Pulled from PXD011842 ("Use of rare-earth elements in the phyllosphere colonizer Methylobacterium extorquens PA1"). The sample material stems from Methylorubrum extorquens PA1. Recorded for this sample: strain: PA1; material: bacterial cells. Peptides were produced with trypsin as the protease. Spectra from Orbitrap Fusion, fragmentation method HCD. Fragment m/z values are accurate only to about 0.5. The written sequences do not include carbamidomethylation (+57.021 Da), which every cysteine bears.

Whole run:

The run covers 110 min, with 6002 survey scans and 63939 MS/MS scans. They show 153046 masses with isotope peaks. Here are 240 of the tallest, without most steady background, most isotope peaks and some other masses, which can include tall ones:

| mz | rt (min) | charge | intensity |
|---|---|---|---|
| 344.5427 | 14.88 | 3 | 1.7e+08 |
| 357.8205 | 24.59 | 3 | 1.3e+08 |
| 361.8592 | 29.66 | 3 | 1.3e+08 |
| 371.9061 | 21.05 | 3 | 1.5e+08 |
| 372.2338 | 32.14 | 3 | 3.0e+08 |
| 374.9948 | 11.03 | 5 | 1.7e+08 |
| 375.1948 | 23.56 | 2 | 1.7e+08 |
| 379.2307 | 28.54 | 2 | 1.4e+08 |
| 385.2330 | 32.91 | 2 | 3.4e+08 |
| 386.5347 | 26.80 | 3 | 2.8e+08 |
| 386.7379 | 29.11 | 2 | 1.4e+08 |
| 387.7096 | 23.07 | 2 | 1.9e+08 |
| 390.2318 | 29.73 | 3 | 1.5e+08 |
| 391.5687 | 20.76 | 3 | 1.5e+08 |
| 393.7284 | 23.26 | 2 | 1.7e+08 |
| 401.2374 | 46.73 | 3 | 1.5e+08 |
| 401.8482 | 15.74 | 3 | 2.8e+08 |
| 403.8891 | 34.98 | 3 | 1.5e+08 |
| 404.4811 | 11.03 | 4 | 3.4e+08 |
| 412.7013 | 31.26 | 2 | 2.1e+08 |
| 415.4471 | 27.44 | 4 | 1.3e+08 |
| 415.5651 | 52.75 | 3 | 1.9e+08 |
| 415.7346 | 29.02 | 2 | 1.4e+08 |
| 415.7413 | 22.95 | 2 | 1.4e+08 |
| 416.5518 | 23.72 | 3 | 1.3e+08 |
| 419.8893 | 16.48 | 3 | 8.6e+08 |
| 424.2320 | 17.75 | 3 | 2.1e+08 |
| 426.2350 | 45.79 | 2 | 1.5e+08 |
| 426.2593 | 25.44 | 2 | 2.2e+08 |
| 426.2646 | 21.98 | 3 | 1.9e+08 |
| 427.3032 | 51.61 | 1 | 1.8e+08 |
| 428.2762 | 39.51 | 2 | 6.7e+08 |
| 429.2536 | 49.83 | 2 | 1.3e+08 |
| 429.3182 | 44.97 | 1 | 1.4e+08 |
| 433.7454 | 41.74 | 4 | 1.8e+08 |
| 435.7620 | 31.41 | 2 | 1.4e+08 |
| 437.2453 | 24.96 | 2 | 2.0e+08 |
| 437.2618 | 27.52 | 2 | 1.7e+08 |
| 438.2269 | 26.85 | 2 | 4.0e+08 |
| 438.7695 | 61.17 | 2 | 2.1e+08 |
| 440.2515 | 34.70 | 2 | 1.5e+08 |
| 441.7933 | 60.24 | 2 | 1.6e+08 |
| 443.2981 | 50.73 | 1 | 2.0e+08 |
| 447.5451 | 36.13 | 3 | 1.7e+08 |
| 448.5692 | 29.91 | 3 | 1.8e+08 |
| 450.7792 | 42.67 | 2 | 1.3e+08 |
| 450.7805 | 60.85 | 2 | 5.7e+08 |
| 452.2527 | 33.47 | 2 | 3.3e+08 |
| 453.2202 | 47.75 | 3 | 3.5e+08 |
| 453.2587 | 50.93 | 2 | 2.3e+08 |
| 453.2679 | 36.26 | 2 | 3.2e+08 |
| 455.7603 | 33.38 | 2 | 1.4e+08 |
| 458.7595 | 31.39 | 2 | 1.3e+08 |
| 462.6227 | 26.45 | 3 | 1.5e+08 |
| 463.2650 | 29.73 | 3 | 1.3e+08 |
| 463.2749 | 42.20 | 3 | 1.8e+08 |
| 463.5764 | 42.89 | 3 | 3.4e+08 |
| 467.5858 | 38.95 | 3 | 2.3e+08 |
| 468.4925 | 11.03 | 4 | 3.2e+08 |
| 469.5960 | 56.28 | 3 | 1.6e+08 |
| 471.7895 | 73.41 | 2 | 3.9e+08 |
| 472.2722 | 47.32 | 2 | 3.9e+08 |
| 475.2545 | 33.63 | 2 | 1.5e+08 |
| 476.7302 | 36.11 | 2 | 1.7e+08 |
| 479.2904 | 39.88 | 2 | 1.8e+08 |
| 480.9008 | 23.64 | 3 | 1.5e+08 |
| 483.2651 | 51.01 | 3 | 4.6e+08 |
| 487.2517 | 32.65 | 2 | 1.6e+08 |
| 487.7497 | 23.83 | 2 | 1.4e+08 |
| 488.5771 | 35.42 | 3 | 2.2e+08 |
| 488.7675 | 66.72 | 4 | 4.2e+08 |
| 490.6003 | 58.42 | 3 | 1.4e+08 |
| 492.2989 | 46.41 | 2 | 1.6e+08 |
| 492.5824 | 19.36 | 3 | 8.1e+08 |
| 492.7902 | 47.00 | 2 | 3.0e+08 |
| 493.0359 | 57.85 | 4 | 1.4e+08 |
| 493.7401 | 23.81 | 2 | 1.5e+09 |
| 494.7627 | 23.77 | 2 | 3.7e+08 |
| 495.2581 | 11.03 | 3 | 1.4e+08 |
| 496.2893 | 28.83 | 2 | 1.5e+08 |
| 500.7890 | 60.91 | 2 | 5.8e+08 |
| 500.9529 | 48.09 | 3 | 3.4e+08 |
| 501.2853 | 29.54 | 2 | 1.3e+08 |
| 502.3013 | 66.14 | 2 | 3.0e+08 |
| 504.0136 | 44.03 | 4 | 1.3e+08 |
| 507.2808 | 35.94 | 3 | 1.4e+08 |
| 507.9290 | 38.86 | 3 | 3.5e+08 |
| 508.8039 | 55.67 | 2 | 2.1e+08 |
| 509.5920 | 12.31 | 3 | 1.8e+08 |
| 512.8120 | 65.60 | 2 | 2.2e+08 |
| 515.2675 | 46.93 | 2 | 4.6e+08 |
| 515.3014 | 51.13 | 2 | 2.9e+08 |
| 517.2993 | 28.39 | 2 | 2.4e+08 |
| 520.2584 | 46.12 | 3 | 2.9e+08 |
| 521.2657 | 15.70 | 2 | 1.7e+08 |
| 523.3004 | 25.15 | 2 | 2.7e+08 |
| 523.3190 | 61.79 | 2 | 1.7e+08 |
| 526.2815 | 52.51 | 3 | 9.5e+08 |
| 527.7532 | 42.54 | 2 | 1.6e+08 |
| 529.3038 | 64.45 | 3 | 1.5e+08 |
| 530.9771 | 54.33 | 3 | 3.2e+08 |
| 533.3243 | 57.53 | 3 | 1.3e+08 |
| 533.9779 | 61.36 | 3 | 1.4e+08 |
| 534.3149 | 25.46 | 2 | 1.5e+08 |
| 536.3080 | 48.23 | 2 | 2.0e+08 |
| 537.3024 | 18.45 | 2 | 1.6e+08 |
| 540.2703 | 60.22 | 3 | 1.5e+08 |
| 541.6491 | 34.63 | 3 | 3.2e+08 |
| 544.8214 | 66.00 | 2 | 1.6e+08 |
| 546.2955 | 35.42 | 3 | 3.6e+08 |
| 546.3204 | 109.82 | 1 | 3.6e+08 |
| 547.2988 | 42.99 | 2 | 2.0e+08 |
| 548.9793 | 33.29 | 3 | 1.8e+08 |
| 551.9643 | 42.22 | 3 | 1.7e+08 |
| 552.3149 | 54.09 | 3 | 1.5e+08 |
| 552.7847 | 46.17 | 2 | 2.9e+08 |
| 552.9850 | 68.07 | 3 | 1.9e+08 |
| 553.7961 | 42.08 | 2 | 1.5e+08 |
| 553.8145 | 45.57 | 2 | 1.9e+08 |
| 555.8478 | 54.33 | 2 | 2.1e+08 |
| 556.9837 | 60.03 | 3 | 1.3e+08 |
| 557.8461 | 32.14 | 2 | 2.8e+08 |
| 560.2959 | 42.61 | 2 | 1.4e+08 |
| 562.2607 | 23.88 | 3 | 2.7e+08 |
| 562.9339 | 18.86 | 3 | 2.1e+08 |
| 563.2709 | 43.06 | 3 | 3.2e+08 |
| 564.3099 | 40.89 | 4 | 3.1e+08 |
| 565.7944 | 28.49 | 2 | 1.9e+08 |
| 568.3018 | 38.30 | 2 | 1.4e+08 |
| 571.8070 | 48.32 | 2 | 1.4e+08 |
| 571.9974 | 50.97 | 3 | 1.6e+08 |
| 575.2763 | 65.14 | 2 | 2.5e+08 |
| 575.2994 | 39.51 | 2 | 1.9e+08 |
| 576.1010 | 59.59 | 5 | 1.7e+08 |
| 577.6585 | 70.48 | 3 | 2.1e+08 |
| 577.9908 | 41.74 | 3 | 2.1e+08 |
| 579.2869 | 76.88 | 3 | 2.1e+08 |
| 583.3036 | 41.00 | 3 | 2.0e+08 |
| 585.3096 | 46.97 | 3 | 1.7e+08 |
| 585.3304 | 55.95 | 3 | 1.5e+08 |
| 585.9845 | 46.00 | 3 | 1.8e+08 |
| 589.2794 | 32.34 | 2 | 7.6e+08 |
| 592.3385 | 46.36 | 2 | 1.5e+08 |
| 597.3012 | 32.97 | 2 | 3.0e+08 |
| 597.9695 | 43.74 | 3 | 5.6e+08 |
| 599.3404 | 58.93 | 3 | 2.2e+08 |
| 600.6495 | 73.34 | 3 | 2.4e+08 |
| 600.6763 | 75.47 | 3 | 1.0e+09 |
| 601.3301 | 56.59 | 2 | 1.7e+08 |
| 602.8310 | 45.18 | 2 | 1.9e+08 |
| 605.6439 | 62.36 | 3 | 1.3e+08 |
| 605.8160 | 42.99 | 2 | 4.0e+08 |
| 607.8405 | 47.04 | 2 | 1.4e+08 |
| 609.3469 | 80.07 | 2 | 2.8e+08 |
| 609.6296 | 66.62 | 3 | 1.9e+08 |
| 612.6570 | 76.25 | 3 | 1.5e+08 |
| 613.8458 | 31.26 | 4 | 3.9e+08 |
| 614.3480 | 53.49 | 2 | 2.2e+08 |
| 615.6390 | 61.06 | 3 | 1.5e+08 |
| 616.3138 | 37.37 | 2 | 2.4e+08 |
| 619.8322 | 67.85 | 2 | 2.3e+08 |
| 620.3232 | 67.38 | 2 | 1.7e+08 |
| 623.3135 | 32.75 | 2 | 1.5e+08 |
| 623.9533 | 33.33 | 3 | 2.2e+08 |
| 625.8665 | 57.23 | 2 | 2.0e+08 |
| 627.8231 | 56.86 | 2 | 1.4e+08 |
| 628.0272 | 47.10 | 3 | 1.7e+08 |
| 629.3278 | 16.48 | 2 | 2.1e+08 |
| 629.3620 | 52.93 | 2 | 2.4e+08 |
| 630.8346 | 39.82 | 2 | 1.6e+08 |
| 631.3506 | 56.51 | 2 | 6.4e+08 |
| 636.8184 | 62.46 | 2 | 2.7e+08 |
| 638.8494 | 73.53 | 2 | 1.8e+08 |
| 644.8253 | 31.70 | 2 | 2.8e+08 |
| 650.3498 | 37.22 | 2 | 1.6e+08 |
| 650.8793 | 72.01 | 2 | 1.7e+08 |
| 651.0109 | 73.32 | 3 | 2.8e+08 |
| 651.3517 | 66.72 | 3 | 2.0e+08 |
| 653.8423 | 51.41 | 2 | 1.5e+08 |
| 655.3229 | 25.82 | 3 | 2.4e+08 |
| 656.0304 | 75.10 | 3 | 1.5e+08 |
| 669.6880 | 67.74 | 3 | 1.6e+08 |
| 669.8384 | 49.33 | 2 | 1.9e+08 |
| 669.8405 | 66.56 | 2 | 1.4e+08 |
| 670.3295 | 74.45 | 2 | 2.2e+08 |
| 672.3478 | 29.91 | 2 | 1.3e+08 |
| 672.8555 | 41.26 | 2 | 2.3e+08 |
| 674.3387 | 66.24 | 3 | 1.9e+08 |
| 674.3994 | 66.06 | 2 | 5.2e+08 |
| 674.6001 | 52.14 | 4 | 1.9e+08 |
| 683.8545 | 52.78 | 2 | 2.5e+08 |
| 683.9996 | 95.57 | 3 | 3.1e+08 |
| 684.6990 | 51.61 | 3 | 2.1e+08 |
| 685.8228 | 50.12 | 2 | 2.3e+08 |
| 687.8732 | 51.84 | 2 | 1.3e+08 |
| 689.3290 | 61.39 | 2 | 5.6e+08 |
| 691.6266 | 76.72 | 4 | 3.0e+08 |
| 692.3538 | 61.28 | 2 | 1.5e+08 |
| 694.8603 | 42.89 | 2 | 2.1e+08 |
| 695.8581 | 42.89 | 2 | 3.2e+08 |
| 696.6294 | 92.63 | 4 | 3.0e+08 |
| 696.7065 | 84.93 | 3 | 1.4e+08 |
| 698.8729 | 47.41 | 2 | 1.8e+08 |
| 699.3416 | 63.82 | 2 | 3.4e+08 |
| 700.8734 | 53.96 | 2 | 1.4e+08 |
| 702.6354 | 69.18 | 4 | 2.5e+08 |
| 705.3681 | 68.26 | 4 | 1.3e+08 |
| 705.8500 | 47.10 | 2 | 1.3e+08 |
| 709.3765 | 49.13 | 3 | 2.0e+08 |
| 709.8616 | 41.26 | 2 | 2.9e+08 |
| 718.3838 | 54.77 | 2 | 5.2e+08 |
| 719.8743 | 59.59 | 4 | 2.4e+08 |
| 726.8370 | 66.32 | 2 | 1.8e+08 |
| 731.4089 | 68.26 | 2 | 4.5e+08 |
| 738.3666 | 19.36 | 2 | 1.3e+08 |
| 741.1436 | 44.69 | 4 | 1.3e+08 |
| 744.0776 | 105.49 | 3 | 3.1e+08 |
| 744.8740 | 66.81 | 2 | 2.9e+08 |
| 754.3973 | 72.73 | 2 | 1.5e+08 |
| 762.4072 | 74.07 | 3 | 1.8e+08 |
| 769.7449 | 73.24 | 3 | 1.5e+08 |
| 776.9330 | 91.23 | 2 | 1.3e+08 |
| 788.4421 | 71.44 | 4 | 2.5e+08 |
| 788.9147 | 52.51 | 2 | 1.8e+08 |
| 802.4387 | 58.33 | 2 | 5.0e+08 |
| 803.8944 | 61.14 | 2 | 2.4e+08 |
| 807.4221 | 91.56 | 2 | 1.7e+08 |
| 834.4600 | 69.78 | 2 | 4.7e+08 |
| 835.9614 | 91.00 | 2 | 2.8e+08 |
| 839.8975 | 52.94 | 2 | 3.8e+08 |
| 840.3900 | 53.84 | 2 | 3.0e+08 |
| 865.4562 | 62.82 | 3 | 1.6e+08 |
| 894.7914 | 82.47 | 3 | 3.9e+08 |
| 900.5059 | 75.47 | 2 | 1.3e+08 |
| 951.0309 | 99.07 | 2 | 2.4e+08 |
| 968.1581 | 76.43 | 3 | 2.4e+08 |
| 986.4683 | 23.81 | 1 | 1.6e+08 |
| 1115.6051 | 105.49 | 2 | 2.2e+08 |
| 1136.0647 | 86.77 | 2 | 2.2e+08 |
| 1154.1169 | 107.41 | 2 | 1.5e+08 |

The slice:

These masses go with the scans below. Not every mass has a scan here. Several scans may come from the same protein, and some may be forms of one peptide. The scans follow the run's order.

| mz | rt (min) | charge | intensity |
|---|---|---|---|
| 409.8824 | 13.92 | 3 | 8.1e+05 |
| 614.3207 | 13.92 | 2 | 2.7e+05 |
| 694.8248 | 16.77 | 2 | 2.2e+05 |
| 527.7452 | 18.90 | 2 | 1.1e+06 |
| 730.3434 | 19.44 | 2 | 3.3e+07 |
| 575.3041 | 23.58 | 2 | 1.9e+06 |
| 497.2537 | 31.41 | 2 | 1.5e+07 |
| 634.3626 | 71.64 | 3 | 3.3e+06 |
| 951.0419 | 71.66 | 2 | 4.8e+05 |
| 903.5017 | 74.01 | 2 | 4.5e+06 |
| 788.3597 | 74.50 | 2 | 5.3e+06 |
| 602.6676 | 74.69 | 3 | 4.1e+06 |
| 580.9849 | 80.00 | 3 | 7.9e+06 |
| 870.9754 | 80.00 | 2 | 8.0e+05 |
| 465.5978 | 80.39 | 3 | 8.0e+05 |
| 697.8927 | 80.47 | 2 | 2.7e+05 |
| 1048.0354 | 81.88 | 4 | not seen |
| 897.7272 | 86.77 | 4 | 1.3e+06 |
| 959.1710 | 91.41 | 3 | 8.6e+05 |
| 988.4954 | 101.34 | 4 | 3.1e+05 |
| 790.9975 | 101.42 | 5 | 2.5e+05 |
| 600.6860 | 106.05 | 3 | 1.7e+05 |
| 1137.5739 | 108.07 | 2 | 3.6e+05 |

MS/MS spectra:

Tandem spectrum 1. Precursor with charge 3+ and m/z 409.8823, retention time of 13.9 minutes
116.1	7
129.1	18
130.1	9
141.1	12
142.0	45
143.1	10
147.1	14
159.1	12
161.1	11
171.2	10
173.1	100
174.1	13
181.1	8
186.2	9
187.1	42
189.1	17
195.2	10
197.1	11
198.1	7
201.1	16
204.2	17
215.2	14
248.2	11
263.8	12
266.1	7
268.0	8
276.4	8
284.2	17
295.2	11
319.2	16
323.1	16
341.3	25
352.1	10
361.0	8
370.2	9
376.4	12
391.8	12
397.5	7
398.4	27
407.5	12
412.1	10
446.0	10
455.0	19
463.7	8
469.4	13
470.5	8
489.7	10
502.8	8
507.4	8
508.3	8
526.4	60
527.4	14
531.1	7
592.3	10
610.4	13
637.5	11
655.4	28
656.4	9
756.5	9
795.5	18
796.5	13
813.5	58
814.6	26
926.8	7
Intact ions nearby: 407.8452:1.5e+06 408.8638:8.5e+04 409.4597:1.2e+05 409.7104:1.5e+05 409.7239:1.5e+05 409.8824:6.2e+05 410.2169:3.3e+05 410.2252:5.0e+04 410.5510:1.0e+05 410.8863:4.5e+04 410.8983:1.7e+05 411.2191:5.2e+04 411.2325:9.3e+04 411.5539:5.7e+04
Ions assigned: 147.1: y1, 204.2: y2, 341.3: y3, 469.4: y5, 526.4: y6, 263.8: y6²⁺, 655.4: y7, 756.5: y8, 813.5: y9, 407.5: y9²⁺, 507.4: y11²⁺, 215.2: b2, 186.2: y2-H2O, 284.2: b3-H2O, 187.1: a2 or y2-NH3, 527.4: y6+i, 656.4: y7+i, 814.6: y9+i
Top hit: ITSIGTEGGAHGK (very high, 99%)
Source protein: 3-hydroxydecanoyl-[acyl-carrier-protein] dehydratase (fabA, A0A1S1P7Z1, Methylorubrum extorquens)

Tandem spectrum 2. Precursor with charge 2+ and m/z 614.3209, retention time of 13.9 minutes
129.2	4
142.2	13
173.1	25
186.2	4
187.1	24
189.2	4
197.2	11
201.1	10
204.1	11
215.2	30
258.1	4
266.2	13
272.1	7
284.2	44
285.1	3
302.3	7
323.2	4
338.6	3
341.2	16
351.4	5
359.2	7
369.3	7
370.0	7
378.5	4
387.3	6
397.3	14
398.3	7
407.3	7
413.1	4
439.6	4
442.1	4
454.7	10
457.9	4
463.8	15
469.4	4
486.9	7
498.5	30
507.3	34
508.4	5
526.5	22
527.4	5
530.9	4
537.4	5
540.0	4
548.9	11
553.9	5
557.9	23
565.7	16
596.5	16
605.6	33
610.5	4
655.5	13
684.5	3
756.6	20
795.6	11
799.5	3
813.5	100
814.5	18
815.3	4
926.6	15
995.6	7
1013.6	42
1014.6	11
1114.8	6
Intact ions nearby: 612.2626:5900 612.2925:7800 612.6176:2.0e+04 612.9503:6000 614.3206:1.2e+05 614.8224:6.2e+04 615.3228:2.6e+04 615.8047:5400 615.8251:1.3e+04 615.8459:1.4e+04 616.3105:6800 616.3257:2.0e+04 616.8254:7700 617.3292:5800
Same neutral mass as scan 1, in a different charge state and at about the same time. The peaks in common include scan 1's y3, y5, y6, y7, y8, y9, y9²⁺ and y11²⁺.
Ions assigned: 204.1: y2, 341.2: y3, 469.4: y5, 526.5: y6, 655.5: y7, 756.6: y8, 813.5: y9, 407.3: y9²⁺, 926.6: y10, 463.8: y10²⁺, 1013.6: y11, 507.3: y11²⁺, 1114.8: y12, 557.9: y12²⁺, 215.2: b2, 302.3: b3, 129.2: y1-H2O, 186.2: y2-H2O, 795.6: y9-H2O, 995.6: y11-H2O, 498.5: y11-H2O²⁺, 548.9: y12-H2O²⁺, 197.2: b2-H2O, 284.2: b3-H2O, 397.3: b4-H2O, 684.5: b7-H2O, 799.5: b9-NH3, 387.3: a4, 187.1: y2-NH3 or a2, 605.6: precursor-H2O²⁺, 527.4: y6+i, 814.5: y9+i, 1014.6: y11+i
Top hit: ITSIGTEGGAHGK (very high, 99%)
Source protein: 3-hydroxydecanoyl-[acyl-carrier-protein] dehydratase (fabA, A0A1S1P7Z1, Methylorubrum extorquens)

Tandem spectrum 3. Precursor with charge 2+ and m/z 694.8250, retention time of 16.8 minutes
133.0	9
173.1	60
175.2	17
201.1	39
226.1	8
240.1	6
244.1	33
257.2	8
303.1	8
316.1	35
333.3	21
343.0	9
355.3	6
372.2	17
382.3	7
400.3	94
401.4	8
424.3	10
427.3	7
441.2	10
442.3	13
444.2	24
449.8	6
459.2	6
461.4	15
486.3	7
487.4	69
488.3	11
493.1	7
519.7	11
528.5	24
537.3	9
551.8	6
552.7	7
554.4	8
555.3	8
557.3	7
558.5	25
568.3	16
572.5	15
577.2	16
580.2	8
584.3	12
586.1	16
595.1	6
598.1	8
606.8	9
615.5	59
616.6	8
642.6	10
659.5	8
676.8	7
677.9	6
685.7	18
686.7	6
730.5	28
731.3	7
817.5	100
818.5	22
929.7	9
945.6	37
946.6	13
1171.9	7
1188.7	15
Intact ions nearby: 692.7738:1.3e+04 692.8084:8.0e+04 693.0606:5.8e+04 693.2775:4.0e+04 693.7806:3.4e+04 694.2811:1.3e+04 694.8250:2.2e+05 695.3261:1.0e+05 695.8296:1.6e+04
Ions assigned: 175.2: y1, 303.1: y2, 400.3: y3, 487.4: y4, 558.5: y5, 615.5: y6, 730.5: y7, 817.5: y8, 945.6: y9, 537.3: y10²⁺, 1188.7: y11, 595.1: y11²⁺, 201.1: b2, 316.1: b3, 444.2: b4, 572.5: b5, 659.5: b6, 382.3: y3-H2O, 528.5: y10-H2O²⁺, 586.1: y11-H2O²⁺, 427.3: b4-NH3, 554.4: b5-H2O, 173.1: a2, 642.6: y12-H2O²⁺ or b6-NH3, 685.7: precursor-H2O²⁺, 401.4: y3+i, 488.3: y4+i, 616.6: y6+i, 731.3: y7+i, 818.5: y8+i, 946.6: y9+i
Top hit: SLDQQSDGASPQR (very high, 99%)
Source protein: 3-hydroxydecanoyl-[acyl-carrier-protein] dehydratase (fabA, A0A1S1P7Z1, Methylorubrum extorquens)

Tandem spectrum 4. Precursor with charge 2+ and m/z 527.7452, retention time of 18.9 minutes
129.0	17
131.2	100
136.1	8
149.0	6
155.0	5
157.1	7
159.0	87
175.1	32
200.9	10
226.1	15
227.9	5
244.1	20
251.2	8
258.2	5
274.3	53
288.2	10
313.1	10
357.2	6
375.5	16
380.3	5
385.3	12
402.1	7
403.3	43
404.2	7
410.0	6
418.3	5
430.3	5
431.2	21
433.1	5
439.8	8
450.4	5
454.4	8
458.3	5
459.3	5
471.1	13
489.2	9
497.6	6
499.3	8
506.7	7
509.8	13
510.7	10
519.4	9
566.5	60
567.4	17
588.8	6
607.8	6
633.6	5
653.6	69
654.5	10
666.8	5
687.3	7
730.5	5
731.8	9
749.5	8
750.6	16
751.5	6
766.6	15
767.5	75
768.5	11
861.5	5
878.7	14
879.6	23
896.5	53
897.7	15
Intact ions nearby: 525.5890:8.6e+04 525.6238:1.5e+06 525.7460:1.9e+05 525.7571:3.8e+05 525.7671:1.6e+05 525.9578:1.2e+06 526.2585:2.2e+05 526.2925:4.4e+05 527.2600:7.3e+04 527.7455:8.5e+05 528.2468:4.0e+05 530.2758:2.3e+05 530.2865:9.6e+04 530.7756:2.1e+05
Ions assigned: 175.1: y1, 274.3: y2, 403.3: y3, 566.5: y4, 653.6: y5, 767.5: y6, 896.5: y7, 159.0: b2, 288.2: b3, 402.1: b4, 489.2: b5, 157.1: y1-H2O, 749.5: y6-H2O, 375.5: y6-H2O²⁺, 131.2: a2, 385.3: b4-NH3 or y3-H2O, 136.1: imm(Y), 404.2: y3+i, 567.4: y4+i, 654.5: y5+i, 768.5: y6+i, 897.7: y7+i
Top hit: SAENSYEVR (very high, 99%)
Source protein: D-3-phosphoglycerate dehydrogenase (BK022_16660, A0A1S1P408, Methylorubrum extorquens)

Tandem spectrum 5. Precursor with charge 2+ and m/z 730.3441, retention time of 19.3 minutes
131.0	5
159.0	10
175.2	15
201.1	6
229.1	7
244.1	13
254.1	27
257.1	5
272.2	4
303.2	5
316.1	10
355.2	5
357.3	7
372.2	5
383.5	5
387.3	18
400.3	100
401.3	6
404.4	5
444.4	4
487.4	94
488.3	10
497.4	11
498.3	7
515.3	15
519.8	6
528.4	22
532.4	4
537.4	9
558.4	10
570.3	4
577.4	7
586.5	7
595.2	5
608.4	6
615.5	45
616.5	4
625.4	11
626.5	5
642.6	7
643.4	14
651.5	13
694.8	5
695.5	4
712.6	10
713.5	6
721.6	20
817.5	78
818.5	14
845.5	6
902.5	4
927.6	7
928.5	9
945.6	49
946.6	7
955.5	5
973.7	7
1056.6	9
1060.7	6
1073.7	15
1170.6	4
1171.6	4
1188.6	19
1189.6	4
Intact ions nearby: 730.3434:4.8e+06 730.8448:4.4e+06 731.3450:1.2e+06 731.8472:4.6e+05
Against scan 3, the neutral mass is about 71.04 Da heavier. Recurring here: scan 3's y3, y4, y5, y6, y8, y9, y10²⁺ and y11. Moved by the same mass: scan 3's b2 to 272.2 (b3 here), b3 to 387.3 (b4 here), b4 to 515.3 (b5 here), b5 to 643.4 (b6 here).
Ions assigned: 175.2: y1, 303.2: y2, 400.3: y3, 487.4: y4, 558.4: y5, 615.5: y6, 817.5: y8, 945.6: y9, 1073.7: y10, 537.4: y10²⁺, 1188.6: y11, 651.5: y12²⁺, 694.8: y13²⁺, 272.2: b3, 387.3: b4, 515.3: b5, 643.4: b6, 845.5: b8, 902.5: b9, 973.7: b10, 1060.7: b11, 927.6: y9-H2O, 928.5: y9-NH3, 1056.6: y10-NH3, 528.4: y10-H2O²⁺, 1170.6: y11-H2O, 1171.6: y11-NH3, 254.1: b3-H2O, 497.4: b5-H2O, 625.4: b6-H2O, 955.5: b10-H2O, 721.6: precursor-H2O²⁺, 401.3: y3+i, 488.3: y4+i, 616.5: y6+i, 626.5: b6-H2O+i, 818.5: y8+i, 946.6: y9+i, 1189.6: y11+i
Top hit: ASLDQQSDGASPQR (very high, 99%)
Source protein: 3-hydroxydecanoyl-[acyl-carrier-protein] dehydratase (fabA, A0A1S1P7Z1, Methylorubrum extorquens)

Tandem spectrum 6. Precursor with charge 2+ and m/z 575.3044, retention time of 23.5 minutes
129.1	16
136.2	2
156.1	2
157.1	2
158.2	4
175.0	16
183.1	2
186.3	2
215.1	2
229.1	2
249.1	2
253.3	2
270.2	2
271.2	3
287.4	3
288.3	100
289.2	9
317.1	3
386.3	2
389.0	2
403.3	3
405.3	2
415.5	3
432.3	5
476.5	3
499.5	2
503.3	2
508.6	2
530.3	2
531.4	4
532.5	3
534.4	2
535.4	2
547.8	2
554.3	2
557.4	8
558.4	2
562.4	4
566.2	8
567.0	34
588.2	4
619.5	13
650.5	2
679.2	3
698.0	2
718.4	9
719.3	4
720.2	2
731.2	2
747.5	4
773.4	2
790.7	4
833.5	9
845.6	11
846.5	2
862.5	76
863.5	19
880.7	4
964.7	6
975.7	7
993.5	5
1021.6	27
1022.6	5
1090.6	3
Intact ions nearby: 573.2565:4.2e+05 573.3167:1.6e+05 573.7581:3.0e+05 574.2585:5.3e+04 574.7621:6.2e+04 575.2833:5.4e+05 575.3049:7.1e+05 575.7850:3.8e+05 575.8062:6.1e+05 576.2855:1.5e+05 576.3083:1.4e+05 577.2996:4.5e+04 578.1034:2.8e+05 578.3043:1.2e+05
Ions assigned: 175.0: y1, 288.3: y2, 403.3: y3, 993.5: y8, 562.4: b4, 747.5: b6, 862.5: b7, 158.2: y1-NH3, 271.2: y2-NH3, 253.3: b2-NH3, 415.5: b3-H2O, 845.6: b7-NH3, 129.1: a1, 405.3: a3, 534.4: a4, 566.2: precursor-H2O²⁺, 846.5: b7-NH3+i, 863.5: b7+i
Top hit: RIYEANDLR (very high, 99%)
Source protein: 3-hydroxydecanoyl-[acyl-carrier-protein] dehydratase (fabA, A0A1S1P7Z1, Methylorubrum extorquens)

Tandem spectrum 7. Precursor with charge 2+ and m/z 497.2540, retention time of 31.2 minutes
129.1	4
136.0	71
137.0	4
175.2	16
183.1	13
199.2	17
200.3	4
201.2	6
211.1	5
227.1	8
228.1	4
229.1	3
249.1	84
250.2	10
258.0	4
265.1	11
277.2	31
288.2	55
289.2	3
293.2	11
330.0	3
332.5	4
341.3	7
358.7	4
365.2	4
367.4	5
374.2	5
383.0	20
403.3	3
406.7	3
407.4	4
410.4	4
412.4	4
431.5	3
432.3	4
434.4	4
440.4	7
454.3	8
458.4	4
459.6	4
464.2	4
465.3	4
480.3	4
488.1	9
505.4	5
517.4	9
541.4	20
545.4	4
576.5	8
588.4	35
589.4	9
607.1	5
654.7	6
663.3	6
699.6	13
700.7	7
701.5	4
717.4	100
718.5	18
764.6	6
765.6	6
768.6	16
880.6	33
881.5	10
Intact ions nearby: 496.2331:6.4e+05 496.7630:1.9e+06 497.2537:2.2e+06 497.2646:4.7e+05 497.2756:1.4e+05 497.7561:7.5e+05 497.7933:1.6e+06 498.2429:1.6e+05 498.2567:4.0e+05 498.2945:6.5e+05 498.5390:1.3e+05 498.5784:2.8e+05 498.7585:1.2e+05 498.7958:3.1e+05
Relative to scan 6, the neutral mass is about 156.10 Da lighter. The peaks in common include scan 6's y1, y2 and y3.
Ions assigned: 175.2: y1, 288.2: y2, 403.3: y3, 517.4: y4, 588.4: y5, 717.4: y6, 880.6: y7, 277.2: b2, 249.1: a2, 488.1: precursor-H2O²⁺, 136.0: imm(Y), 589.4: y5+i, 718.5: y6+i, 881.5: y7+i
Top hit: IYEANDLR (very high, 99%)
Source protein: 3-hydroxydecanoyl-[acyl-carrier-protein] dehydratase (fabA, A0A1S1P7Z1, Methylorubrum extorquens)

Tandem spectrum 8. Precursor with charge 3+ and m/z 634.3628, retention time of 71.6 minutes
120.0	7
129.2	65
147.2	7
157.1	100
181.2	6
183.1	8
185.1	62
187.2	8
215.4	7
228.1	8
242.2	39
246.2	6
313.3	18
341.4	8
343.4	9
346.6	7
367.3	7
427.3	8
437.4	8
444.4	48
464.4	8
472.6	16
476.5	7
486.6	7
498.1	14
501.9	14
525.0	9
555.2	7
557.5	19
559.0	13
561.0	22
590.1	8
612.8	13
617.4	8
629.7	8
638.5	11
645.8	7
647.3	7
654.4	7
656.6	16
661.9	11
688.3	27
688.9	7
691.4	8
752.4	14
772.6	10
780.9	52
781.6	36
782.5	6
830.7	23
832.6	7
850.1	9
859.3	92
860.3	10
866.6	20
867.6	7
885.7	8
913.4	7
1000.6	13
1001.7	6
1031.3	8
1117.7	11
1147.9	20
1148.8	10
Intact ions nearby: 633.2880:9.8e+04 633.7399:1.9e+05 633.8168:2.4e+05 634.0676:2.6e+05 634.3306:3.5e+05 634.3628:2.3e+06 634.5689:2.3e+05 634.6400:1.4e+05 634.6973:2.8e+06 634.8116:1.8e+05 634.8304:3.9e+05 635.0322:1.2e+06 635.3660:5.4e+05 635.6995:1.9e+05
Ions assigned: 147.2: y1, 246.2: y2, 444.4: y4, 557.5: y5, 656.6: y6, 1000.6: y9, 1147.9: y10, 688.3: y12²⁺, 752.4: y13²⁺, 780.9: y14²⁺, 830.7: y15²⁺, 859.3: y16²⁺, 185.1: b2, 242.2: b3, 341.4: b4, 501.9: b10²⁺, 1117.7: b11, 129.2: y1-H2O, 427.3: y4-NH3, 850.1: y16-H2O²⁺, 157.1: a2, 313.3: a4, 638.5: y11²⁺ or y6-H2O, 120.0: imm(F), 1001.7: y9+i, 1148.8: y10+i
Top hit: ALGVGEVKFTDQVLPTVK (very high, 99%)
Source protein: 3-hydroxydecanoyl-[acyl-carrier-protein] dehydratase (fabA, A0A1S1P7Z1, Methylorubrum extorquens)

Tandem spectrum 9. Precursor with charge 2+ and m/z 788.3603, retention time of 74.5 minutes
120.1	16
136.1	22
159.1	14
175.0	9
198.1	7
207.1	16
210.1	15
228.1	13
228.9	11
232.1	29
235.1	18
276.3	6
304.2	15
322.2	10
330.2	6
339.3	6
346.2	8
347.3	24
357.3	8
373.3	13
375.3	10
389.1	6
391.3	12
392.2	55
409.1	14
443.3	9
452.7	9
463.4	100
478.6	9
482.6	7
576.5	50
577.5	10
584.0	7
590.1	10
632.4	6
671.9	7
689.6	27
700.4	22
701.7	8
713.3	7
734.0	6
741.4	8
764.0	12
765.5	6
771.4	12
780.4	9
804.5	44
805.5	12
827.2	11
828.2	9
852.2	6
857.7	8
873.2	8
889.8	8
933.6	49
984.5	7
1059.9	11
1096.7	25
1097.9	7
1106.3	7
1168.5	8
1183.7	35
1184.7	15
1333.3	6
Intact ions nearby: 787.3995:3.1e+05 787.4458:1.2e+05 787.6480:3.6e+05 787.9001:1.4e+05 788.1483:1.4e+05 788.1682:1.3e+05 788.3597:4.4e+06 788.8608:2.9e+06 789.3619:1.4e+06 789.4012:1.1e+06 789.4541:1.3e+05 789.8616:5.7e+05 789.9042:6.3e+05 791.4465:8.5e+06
Ions assigned: 392.2: y3, 463.4: y4, 576.5: y5, 689.6: y6, 804.5: y7, 933.6: y8, 1096.7: y9, 1183.7: y10, 159.1: b2, 1184.7: b11, 700.4: y12-H2O²⁺, 375.3: y3-NH3 or b4-H2O, 136.1: imm(Y), 577.5: y5+i, 805.5: y7+i, 1097.9: y9+i
Top hit: ASSFSYEDLLACGR (very high, 99%)
Source protein: 3-hydroxydecanoyl-[acyl-carrier-protein] dehydratase (fabA, A0A1S1P7Z1, Methylorubrum extorquens)

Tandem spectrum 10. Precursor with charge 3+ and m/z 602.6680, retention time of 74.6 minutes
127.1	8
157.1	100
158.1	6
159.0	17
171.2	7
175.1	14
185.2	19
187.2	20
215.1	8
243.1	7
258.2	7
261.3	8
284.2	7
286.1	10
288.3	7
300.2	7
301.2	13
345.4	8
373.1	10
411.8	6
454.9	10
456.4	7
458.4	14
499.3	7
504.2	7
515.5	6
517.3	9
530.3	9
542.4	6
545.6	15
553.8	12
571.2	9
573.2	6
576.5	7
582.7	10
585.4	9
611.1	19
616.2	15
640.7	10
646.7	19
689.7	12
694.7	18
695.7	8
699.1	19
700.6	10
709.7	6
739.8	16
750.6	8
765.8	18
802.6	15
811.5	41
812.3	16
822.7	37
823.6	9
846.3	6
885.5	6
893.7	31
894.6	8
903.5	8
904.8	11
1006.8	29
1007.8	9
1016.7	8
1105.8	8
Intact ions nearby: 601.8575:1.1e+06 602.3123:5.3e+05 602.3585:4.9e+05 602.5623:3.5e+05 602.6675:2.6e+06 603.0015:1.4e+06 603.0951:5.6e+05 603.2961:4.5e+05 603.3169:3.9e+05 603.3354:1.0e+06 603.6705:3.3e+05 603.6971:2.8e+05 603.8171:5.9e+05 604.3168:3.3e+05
Ions assigned: 175.1: y1, 288.3: y2, 345.4: y3, 458.4: y4, 694.7: y6, 765.8: y7, 822.7: y8, 893.7: y9, 1006.8: y10, 504.2: y10²⁺, 1105.8: y11, 553.8: y11²⁺, 611.1: y12²⁺, 646.7: y13²⁺, 739.8: y15²⁺, 811.5: y17²⁺, 185.2: b2, 515.5: b6, 802.6: y17-H2O²⁺, 157.1: a2 or y1-H2O, 695.7: y6+i, 823.6: y8+i, 894.6: y9+i, 1007.8: y10+i
Top hit: AIGSADADVLAGAHVLGIR (very high, 99%)
Source protein: D-3-phosphoglycerate dehydrogenase (BK022_16660, A0A1S1P408, Methylorubrum extorquens)

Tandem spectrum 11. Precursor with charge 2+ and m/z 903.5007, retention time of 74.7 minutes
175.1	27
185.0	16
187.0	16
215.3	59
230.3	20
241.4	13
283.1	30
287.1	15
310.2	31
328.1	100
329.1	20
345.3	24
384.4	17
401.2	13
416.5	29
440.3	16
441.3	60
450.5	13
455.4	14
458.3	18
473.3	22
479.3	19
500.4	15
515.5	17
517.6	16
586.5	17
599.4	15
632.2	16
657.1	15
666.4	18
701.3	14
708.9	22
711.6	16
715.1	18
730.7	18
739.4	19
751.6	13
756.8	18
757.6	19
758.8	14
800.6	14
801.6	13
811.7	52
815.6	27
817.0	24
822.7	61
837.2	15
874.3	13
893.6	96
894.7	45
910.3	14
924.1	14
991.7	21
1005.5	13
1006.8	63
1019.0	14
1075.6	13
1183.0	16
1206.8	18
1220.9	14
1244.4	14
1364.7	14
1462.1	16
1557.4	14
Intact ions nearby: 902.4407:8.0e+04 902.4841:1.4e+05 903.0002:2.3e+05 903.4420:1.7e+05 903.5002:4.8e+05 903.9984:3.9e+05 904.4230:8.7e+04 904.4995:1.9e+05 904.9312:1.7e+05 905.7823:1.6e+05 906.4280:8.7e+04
The same neutral mass as scan 10, at another charge and at about the same time. The peaks in common include that scan's y1, y3, y4, y8, y9, y10, y15²⁺ and y17²⁺.
Ions assigned: 175.1: y1, 345.3: y3, 458.3: y4, 822.7: y8, 893.6: y9, 1006.8: y10, 1220.9: y12, 739.4: y15²⁺, 811.7: y17²⁺, 185.0: b2, 515.5: b6, 586.5: b7, 701.3: b8, 800.6: b9, 440.3: y4-H2O, 441.3: y4-NH3
Top hit: AIGSADADVLAGAHVLGIR (very high, 99%)
Source protein: D-3-phosphoglycerate dehydrogenase (BK022_16660, A0A1S1P408, Methylorubrum extorquens)

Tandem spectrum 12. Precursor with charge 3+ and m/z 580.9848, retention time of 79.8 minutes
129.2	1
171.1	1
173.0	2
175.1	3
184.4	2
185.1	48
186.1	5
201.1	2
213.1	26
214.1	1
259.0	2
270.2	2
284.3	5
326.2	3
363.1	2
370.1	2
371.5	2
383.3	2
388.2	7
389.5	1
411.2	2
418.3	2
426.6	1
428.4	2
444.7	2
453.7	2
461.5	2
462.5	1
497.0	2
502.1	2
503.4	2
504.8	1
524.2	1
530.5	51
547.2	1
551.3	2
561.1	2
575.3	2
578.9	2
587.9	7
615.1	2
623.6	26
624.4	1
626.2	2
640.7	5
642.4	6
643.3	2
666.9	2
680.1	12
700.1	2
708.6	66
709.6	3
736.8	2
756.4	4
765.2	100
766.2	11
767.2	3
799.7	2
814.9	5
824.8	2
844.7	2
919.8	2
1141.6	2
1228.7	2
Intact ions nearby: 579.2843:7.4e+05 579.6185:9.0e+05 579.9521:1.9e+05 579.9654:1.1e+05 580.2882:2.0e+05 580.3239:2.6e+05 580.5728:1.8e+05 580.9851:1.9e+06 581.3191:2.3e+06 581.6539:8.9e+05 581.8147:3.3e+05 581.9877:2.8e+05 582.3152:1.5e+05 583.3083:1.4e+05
Ions assigned: 175.1: y1, 388.2: y3, 530.5: y9²⁺, 587.9: y10²⁺, 623.6: y11²⁺, 680.1: y12²⁺, 708.6: y13²⁺, 765.2: y14²⁺, 213.1: b2, 326.2: b3, 383.3: b4, 284.3: b6²⁺, 578.9: y10-H2O²⁺, 185.1: a2
Top hit: LVLGIADGWLEADGRR (very high, 99%)
Source protein: 3-hydroxydecanoyl-[acyl-carrier-protein] dehydratase (fabA, A0A1S1P7Z1, Methylorubrum extorquens)

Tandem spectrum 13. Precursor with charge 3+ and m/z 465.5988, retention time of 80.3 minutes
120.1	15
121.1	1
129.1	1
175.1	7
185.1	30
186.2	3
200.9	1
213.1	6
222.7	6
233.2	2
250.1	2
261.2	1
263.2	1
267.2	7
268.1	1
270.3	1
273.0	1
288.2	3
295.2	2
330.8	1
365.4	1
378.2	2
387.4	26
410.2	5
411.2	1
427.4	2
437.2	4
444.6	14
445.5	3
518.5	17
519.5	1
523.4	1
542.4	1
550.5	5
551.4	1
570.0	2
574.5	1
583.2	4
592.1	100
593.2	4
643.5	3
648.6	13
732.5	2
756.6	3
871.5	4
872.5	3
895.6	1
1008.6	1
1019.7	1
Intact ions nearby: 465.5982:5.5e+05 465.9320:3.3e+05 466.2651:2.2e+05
Ions assigned: 175.1: y1, 288.2: y2, 222.7: y3²⁺, 387.4: y6²⁺, 518.5: y8²⁺, 592.1: y9²⁺, 648.6: y10²⁺, 213.1: b2, 378.2: y6-H2O²⁺, 871.5: y7-NH3, 185.1: a2, 444.6: y7²⁺ or y3, 120.1: imm(F), 872.5: y7-NH3+i
Top hit: VIFFDLTDRLR (very high, 99%)
Source protein: D-3-phosphoglycerate dehydrogenase (BK022_16660, A0A1S1P408, Methylorubrum extorquens)

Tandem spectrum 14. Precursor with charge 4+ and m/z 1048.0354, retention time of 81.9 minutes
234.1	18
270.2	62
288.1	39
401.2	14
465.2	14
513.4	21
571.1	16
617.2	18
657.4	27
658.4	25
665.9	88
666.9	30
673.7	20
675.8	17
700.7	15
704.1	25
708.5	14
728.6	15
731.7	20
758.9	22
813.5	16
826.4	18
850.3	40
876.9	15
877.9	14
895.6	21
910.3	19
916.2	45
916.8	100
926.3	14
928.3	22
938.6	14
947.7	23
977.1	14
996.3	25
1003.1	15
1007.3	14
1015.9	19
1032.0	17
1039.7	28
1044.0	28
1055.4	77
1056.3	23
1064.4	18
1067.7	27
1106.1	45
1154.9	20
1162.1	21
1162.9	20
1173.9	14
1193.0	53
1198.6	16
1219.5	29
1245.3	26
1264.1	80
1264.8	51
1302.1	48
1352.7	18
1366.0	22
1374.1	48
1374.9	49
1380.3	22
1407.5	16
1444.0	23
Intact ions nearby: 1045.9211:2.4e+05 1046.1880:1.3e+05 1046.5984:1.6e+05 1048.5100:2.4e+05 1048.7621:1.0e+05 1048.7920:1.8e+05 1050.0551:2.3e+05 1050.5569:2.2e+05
Ions assigned: nothing assigned
Top hit: no confident match

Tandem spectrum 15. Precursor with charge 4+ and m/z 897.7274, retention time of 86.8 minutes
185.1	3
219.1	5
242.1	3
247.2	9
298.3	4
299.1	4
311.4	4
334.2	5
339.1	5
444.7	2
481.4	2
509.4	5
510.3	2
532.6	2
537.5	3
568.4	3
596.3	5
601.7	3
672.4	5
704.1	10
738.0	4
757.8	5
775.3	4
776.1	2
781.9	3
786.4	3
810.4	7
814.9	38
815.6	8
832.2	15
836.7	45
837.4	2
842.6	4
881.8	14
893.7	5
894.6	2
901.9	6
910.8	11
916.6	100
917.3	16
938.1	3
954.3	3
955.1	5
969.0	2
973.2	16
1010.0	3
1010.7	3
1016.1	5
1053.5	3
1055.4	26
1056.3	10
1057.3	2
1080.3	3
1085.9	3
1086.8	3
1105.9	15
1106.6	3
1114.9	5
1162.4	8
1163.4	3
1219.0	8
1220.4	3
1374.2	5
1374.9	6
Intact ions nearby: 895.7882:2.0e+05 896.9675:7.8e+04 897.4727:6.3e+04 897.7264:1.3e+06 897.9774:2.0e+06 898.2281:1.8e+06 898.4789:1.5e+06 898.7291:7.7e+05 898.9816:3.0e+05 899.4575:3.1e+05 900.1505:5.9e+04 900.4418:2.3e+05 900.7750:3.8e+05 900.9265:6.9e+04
Ions assigned: 881.8: y17²⁺, 938.1: y18²⁺, 1055.4: y20²⁺, 704.1: y20³⁺, 1105.9: y21²⁺, 1219.0: y23²⁺, 916.6: y26³⁺, 973.2: y28³⁺, 247.2: b2, 334.2: b3, 672.4: b6, 842.6: b8, 1053.5: b10, 219.1: a2
Top hit: FVSPLQGIPNVILTPHIGGSTEEAQDRIGSEVAR (high, 90%)
Source protein: D-3-phosphoglycerate dehydrogenase (BK022_16660, A0A1S1P408, Methylorubrum extorquens)

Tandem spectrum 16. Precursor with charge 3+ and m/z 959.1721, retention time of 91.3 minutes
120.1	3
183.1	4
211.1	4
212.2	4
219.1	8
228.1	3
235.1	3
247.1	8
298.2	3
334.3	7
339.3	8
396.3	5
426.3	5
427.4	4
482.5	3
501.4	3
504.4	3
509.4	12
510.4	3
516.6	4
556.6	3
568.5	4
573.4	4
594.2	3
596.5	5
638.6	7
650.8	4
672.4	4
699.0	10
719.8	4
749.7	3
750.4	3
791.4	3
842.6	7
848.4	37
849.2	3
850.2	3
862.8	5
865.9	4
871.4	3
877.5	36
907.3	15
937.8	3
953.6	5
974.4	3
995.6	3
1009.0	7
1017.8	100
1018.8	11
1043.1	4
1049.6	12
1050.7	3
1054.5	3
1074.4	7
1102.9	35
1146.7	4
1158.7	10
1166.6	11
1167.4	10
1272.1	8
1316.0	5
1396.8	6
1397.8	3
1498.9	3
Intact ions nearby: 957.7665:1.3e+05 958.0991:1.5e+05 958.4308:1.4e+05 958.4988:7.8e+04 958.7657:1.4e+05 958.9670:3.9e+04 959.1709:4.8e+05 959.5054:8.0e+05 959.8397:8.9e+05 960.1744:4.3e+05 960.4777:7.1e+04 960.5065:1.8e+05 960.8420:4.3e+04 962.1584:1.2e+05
Compared with scan 15, this peptide measures about 712.39 Da lighter. Shared peaks include that scan's b2, b3, b6 and b8. Moved by the same mass, divided by the ion's charge: that scan's y20²⁺ to 699.0 (y13²⁺ here), y21²⁺ to 749.7 (y14²⁺ here).
Ions assigned: 848.4: y7, 1049.6: y10, 1396.8: y13, 699.0: y13²⁺, 749.7: y14²⁺, 1017.8: y19²⁺, 1074.4: y20²⁺, 1102.9: y21²⁺, 1166.6: y22²⁺, 1272.1: y24²⁺, 877.5: y25³⁺, 247.1: b2, 334.3: b3, 672.4: b6, 842.6: b8, 219.1: a2, 849.2: y7+i, 1050.7: y10+i, 1397.8: y13+i
Top hit: FVSPLQGIPNVILTPHIGGSTEEAQDR (high, 90%)
Source protein: D-3-phosphoglycerate dehydrogenase (BK022_16660, A0A1S1P408, Methylorubrum extorquens)

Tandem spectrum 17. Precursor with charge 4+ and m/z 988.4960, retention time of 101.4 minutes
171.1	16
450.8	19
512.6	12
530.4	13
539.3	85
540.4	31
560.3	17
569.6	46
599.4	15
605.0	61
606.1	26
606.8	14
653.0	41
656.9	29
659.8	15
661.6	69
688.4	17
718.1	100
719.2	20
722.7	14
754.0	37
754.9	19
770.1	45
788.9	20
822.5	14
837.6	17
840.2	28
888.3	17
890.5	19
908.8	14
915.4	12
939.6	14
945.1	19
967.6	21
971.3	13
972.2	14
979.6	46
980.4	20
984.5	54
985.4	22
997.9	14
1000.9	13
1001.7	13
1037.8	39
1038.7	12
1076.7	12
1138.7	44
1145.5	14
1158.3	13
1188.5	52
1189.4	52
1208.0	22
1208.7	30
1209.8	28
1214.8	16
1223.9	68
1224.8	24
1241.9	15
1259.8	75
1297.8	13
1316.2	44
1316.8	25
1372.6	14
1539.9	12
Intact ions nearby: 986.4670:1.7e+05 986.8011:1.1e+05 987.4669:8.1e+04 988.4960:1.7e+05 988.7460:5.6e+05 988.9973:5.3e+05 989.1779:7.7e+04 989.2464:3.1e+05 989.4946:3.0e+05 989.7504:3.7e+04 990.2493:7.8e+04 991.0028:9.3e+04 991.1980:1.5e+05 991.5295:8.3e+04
Ions assigned: 450.8: y8²⁺, 1001.7: y9, 656.9: y12²⁺, 770.1: y14²⁺, 888.3: y16²⁺, 1037.8: y19²⁺, 1188.5: y22²⁺, 1223.9: y23²⁺, 840.2: y24³⁺, 1372.6: y26²⁺, 915.4: y26³⁺, 1138.7: y33³⁺, 539.3: b5, 822.5: b8, 569.6: b11²⁺, 1208.7: b12, 605.0: b12²⁺, 661.6: b13²⁺, 718.1: b14²⁺, 788.9: b16²⁺, 939.6: b19²⁺, 837.6: b25³⁺, 688.4: y6-H2O, 540.4: b5+i, 1209.8: b12+i
Top hit: HGNTEPADSLDALLAASDVVSLHVPETPLTHGLMSAER (high, 90%)
Source protein: D-3-phosphoglycerate dehydrogenase (BK022_16660, A0A1S1P408, Methylorubrum extorquens)

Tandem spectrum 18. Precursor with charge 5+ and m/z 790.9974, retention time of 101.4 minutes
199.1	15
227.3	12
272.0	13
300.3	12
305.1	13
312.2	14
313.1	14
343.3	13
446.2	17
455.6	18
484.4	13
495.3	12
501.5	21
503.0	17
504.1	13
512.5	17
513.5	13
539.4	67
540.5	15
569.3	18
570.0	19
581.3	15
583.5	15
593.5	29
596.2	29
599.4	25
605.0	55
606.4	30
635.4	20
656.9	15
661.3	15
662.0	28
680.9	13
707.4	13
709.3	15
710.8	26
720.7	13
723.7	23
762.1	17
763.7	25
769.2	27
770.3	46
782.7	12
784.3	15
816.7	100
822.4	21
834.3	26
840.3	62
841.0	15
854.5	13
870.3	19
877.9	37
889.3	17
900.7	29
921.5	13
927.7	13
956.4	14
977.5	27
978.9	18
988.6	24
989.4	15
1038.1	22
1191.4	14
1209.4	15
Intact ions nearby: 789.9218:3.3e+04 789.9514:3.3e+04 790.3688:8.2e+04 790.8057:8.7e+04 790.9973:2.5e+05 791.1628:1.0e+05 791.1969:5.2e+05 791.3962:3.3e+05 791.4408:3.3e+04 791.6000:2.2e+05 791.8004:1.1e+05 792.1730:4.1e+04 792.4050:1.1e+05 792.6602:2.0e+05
The same neutral mass as scan 17, in a different charge state and at about the same time. The peaks in common include scan 17's b5, b8, b12²⁺ and y14²⁺.
Ions assigned: 593.5: y5, 900.7: y8, 501.5: y9²⁺, 606.4: y11²⁺, 770.3: y14²⁺, 877.9: y25³⁺, 539.4: b5, 707.4: b7, 822.4: b8, 455.6: b9²⁺, 605.0: b12²⁺, 763.7: y7 or y21³⁺, 540.5: b5+i
Top hit: HGNTEPADSLDALLAASDVVSLHVPETPLTHGLMSAER (high, 90%)
Source protein: D-3-phosphoglycerate dehydrogenase (BK022_16660, A0A1S1P408, Methylorubrum extorquens)

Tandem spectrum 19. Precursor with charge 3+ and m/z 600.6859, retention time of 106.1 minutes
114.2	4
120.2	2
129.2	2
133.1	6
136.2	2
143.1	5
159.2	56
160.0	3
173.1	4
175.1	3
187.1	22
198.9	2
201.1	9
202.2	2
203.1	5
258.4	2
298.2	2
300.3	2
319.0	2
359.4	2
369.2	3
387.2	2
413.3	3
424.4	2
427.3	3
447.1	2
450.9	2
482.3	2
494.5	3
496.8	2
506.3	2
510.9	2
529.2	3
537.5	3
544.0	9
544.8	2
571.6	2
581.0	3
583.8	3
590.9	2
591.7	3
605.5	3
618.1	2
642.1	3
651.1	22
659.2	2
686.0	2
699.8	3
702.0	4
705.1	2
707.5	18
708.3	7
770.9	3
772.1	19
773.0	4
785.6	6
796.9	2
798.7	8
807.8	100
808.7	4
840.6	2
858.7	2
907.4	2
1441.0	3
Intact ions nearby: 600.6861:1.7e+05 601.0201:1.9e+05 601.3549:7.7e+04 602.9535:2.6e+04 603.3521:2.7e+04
Ions assigned: 175.1: y1, 544.0: y9²⁺, 651.1: y11²⁺, 707.5: y12²⁺, 772.1: y13²⁺, 807.8: y14²⁺, 187.1: b2, 387.2: b4, 427.3: y3-NH3, 369.2: b4-H2O, 482.3: b5-H2O, 159.2: a2
Top hit: SVAELTIGEIVMLLRR (high, 90%)
Source protein: D-3-phosphoglycerate dehydrogenase (BK022_16660, A0A1S1P408, Methylorubrum extorquens)

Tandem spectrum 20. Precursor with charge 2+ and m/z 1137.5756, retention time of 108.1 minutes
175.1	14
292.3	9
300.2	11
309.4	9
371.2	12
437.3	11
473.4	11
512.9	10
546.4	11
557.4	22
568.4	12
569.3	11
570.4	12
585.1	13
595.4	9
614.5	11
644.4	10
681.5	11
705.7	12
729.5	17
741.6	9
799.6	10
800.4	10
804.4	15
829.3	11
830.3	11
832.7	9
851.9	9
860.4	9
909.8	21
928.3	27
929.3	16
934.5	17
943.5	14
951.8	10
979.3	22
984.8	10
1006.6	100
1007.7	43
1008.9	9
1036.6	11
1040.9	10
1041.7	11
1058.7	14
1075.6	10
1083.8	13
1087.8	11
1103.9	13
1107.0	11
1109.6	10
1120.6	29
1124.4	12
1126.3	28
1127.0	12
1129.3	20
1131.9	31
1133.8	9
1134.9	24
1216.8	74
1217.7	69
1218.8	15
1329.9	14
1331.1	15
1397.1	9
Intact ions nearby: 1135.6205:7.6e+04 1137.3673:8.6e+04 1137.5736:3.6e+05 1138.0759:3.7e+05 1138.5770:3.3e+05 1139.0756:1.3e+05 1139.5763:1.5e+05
Ions assigned: 175.1: y1, 437.3: y3, 568.4: y4, 681.5: y5, 1006.6: y8, 1216.8: y10, 1329.9: y11, 300.2: b3, 1058.7: b11, 557.4: b6-H2O, 614.5: b7-H2O, 799.6: b9-H2O, 1041.7: b11-NH3, 729.5: b8-NH3 or y12²⁺, 1007.7: y8+i, 1217.7: y10+i
Top hit: GELFGAGNAQLPLPPMLMFDR (very high, 99%)
Source protein: 3-hydroxydecanoyl-[acyl-carrier-protein] dehydratase (fabA, A0A1S1P7Z1, Methylorubrum extorquens)

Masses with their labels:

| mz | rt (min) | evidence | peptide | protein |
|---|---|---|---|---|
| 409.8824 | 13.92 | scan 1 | ITSIGTEGGAHGK | fabA |
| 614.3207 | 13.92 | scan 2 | ITSIGTEGGAHGK | fabA |
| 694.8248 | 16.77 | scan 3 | SLDQQSDGASPQR | fabA |
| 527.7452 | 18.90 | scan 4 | SAENSYEVR | D-3-phosphoglycerate dehydrogenase (A0A1S1P408) |
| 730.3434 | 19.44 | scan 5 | ASLDQQSDGASPQR | fabA |
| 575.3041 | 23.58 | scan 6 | RIYEANDLR | fabA |
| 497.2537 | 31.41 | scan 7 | IYEANDLR | fabA |
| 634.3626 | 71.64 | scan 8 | ALGVGEVKFTDQVLPTVK | fabA |
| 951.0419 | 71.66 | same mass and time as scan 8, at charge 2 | ALGVGEVKFTDQVLPTVK | fabA |
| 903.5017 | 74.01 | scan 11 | AIGSADADVLAGAHVLGIR | D-3-phosphoglycerate dehydrogenase (A0A1S1P408) |
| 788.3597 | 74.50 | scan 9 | ASSFSYEDLLACGR | fabA |
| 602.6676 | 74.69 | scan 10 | AIGSADADVLAGAHVLGIR | D-3-phosphoglycerate dehydrogenase (A0A1S1P408) |
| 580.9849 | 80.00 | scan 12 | LVLGIADGWLEADGRR | fabA |
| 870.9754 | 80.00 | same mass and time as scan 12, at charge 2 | LVLGIADGWLEADGRR | fabA |
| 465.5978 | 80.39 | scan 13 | VIFFDLTDRLR | D-3-phosphoglycerate dehydrogenase (A0A1S1P408) |
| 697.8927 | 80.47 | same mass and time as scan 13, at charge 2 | VIFFDLTDRLR | D-3-phosphoglycerate dehydrogenase (A0A1S1P408) |
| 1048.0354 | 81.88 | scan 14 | unassigned | - |
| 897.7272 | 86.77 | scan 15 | FVSPLQGIPNVILTPHIGGSTEEAQDRIGSEVAR | D-3-phosphoglycerate dehydrogenase (A0A1S1P408) |
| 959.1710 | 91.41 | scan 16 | FVSPLQGIPNVILTPHIGGSTEEAQDR | D-3-phosphoglycerate dehydrogenase (A0A1S1P408) |
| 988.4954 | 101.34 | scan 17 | HGNTEPADSLDALLAASDVVSLHVPETPLTHGLMSAER | D-3-phosphoglycerate dehydrogenase (A0A1S1P408) |
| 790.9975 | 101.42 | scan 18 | HGNTEPADSLDALLAASDVVSLHVPETPLTHGLMSAER | D-3-phosphoglycerate dehydrogenase (A0A1S1P408) |
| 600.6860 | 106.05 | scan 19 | SVAELTIGEIVMLLRR | D-3-phosphoglycerate dehydrogenase (A0A1S1P408) |
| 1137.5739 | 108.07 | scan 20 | GELFGAGNAQLPLPPMLMFDR | fabA |

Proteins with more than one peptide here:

- Scans 1, 2, 3, 5, 6, 7, 8, 9, 12 and 20: 9 peptides of 3-hydroxydecanoyl-[acyl-carrier-protein] dehydratase (fabA, A0A1S1P7Z1, Methylorubrum extorquens). These scans cover residues 2-63, 117-134 and 150-173 of its 179 residues.
- Scans 4, 10, 11, 13, 15, 16, 17, 18 and 19: 7 peptides of D-3-phosphoglycerate dehydrogenase (BK022_16660, A0A1S1P408, Methylorubrum extorquens). These scans cover residues 43-61, 112-127, 143-151, 178-226 and 278-311 of its 416 residues.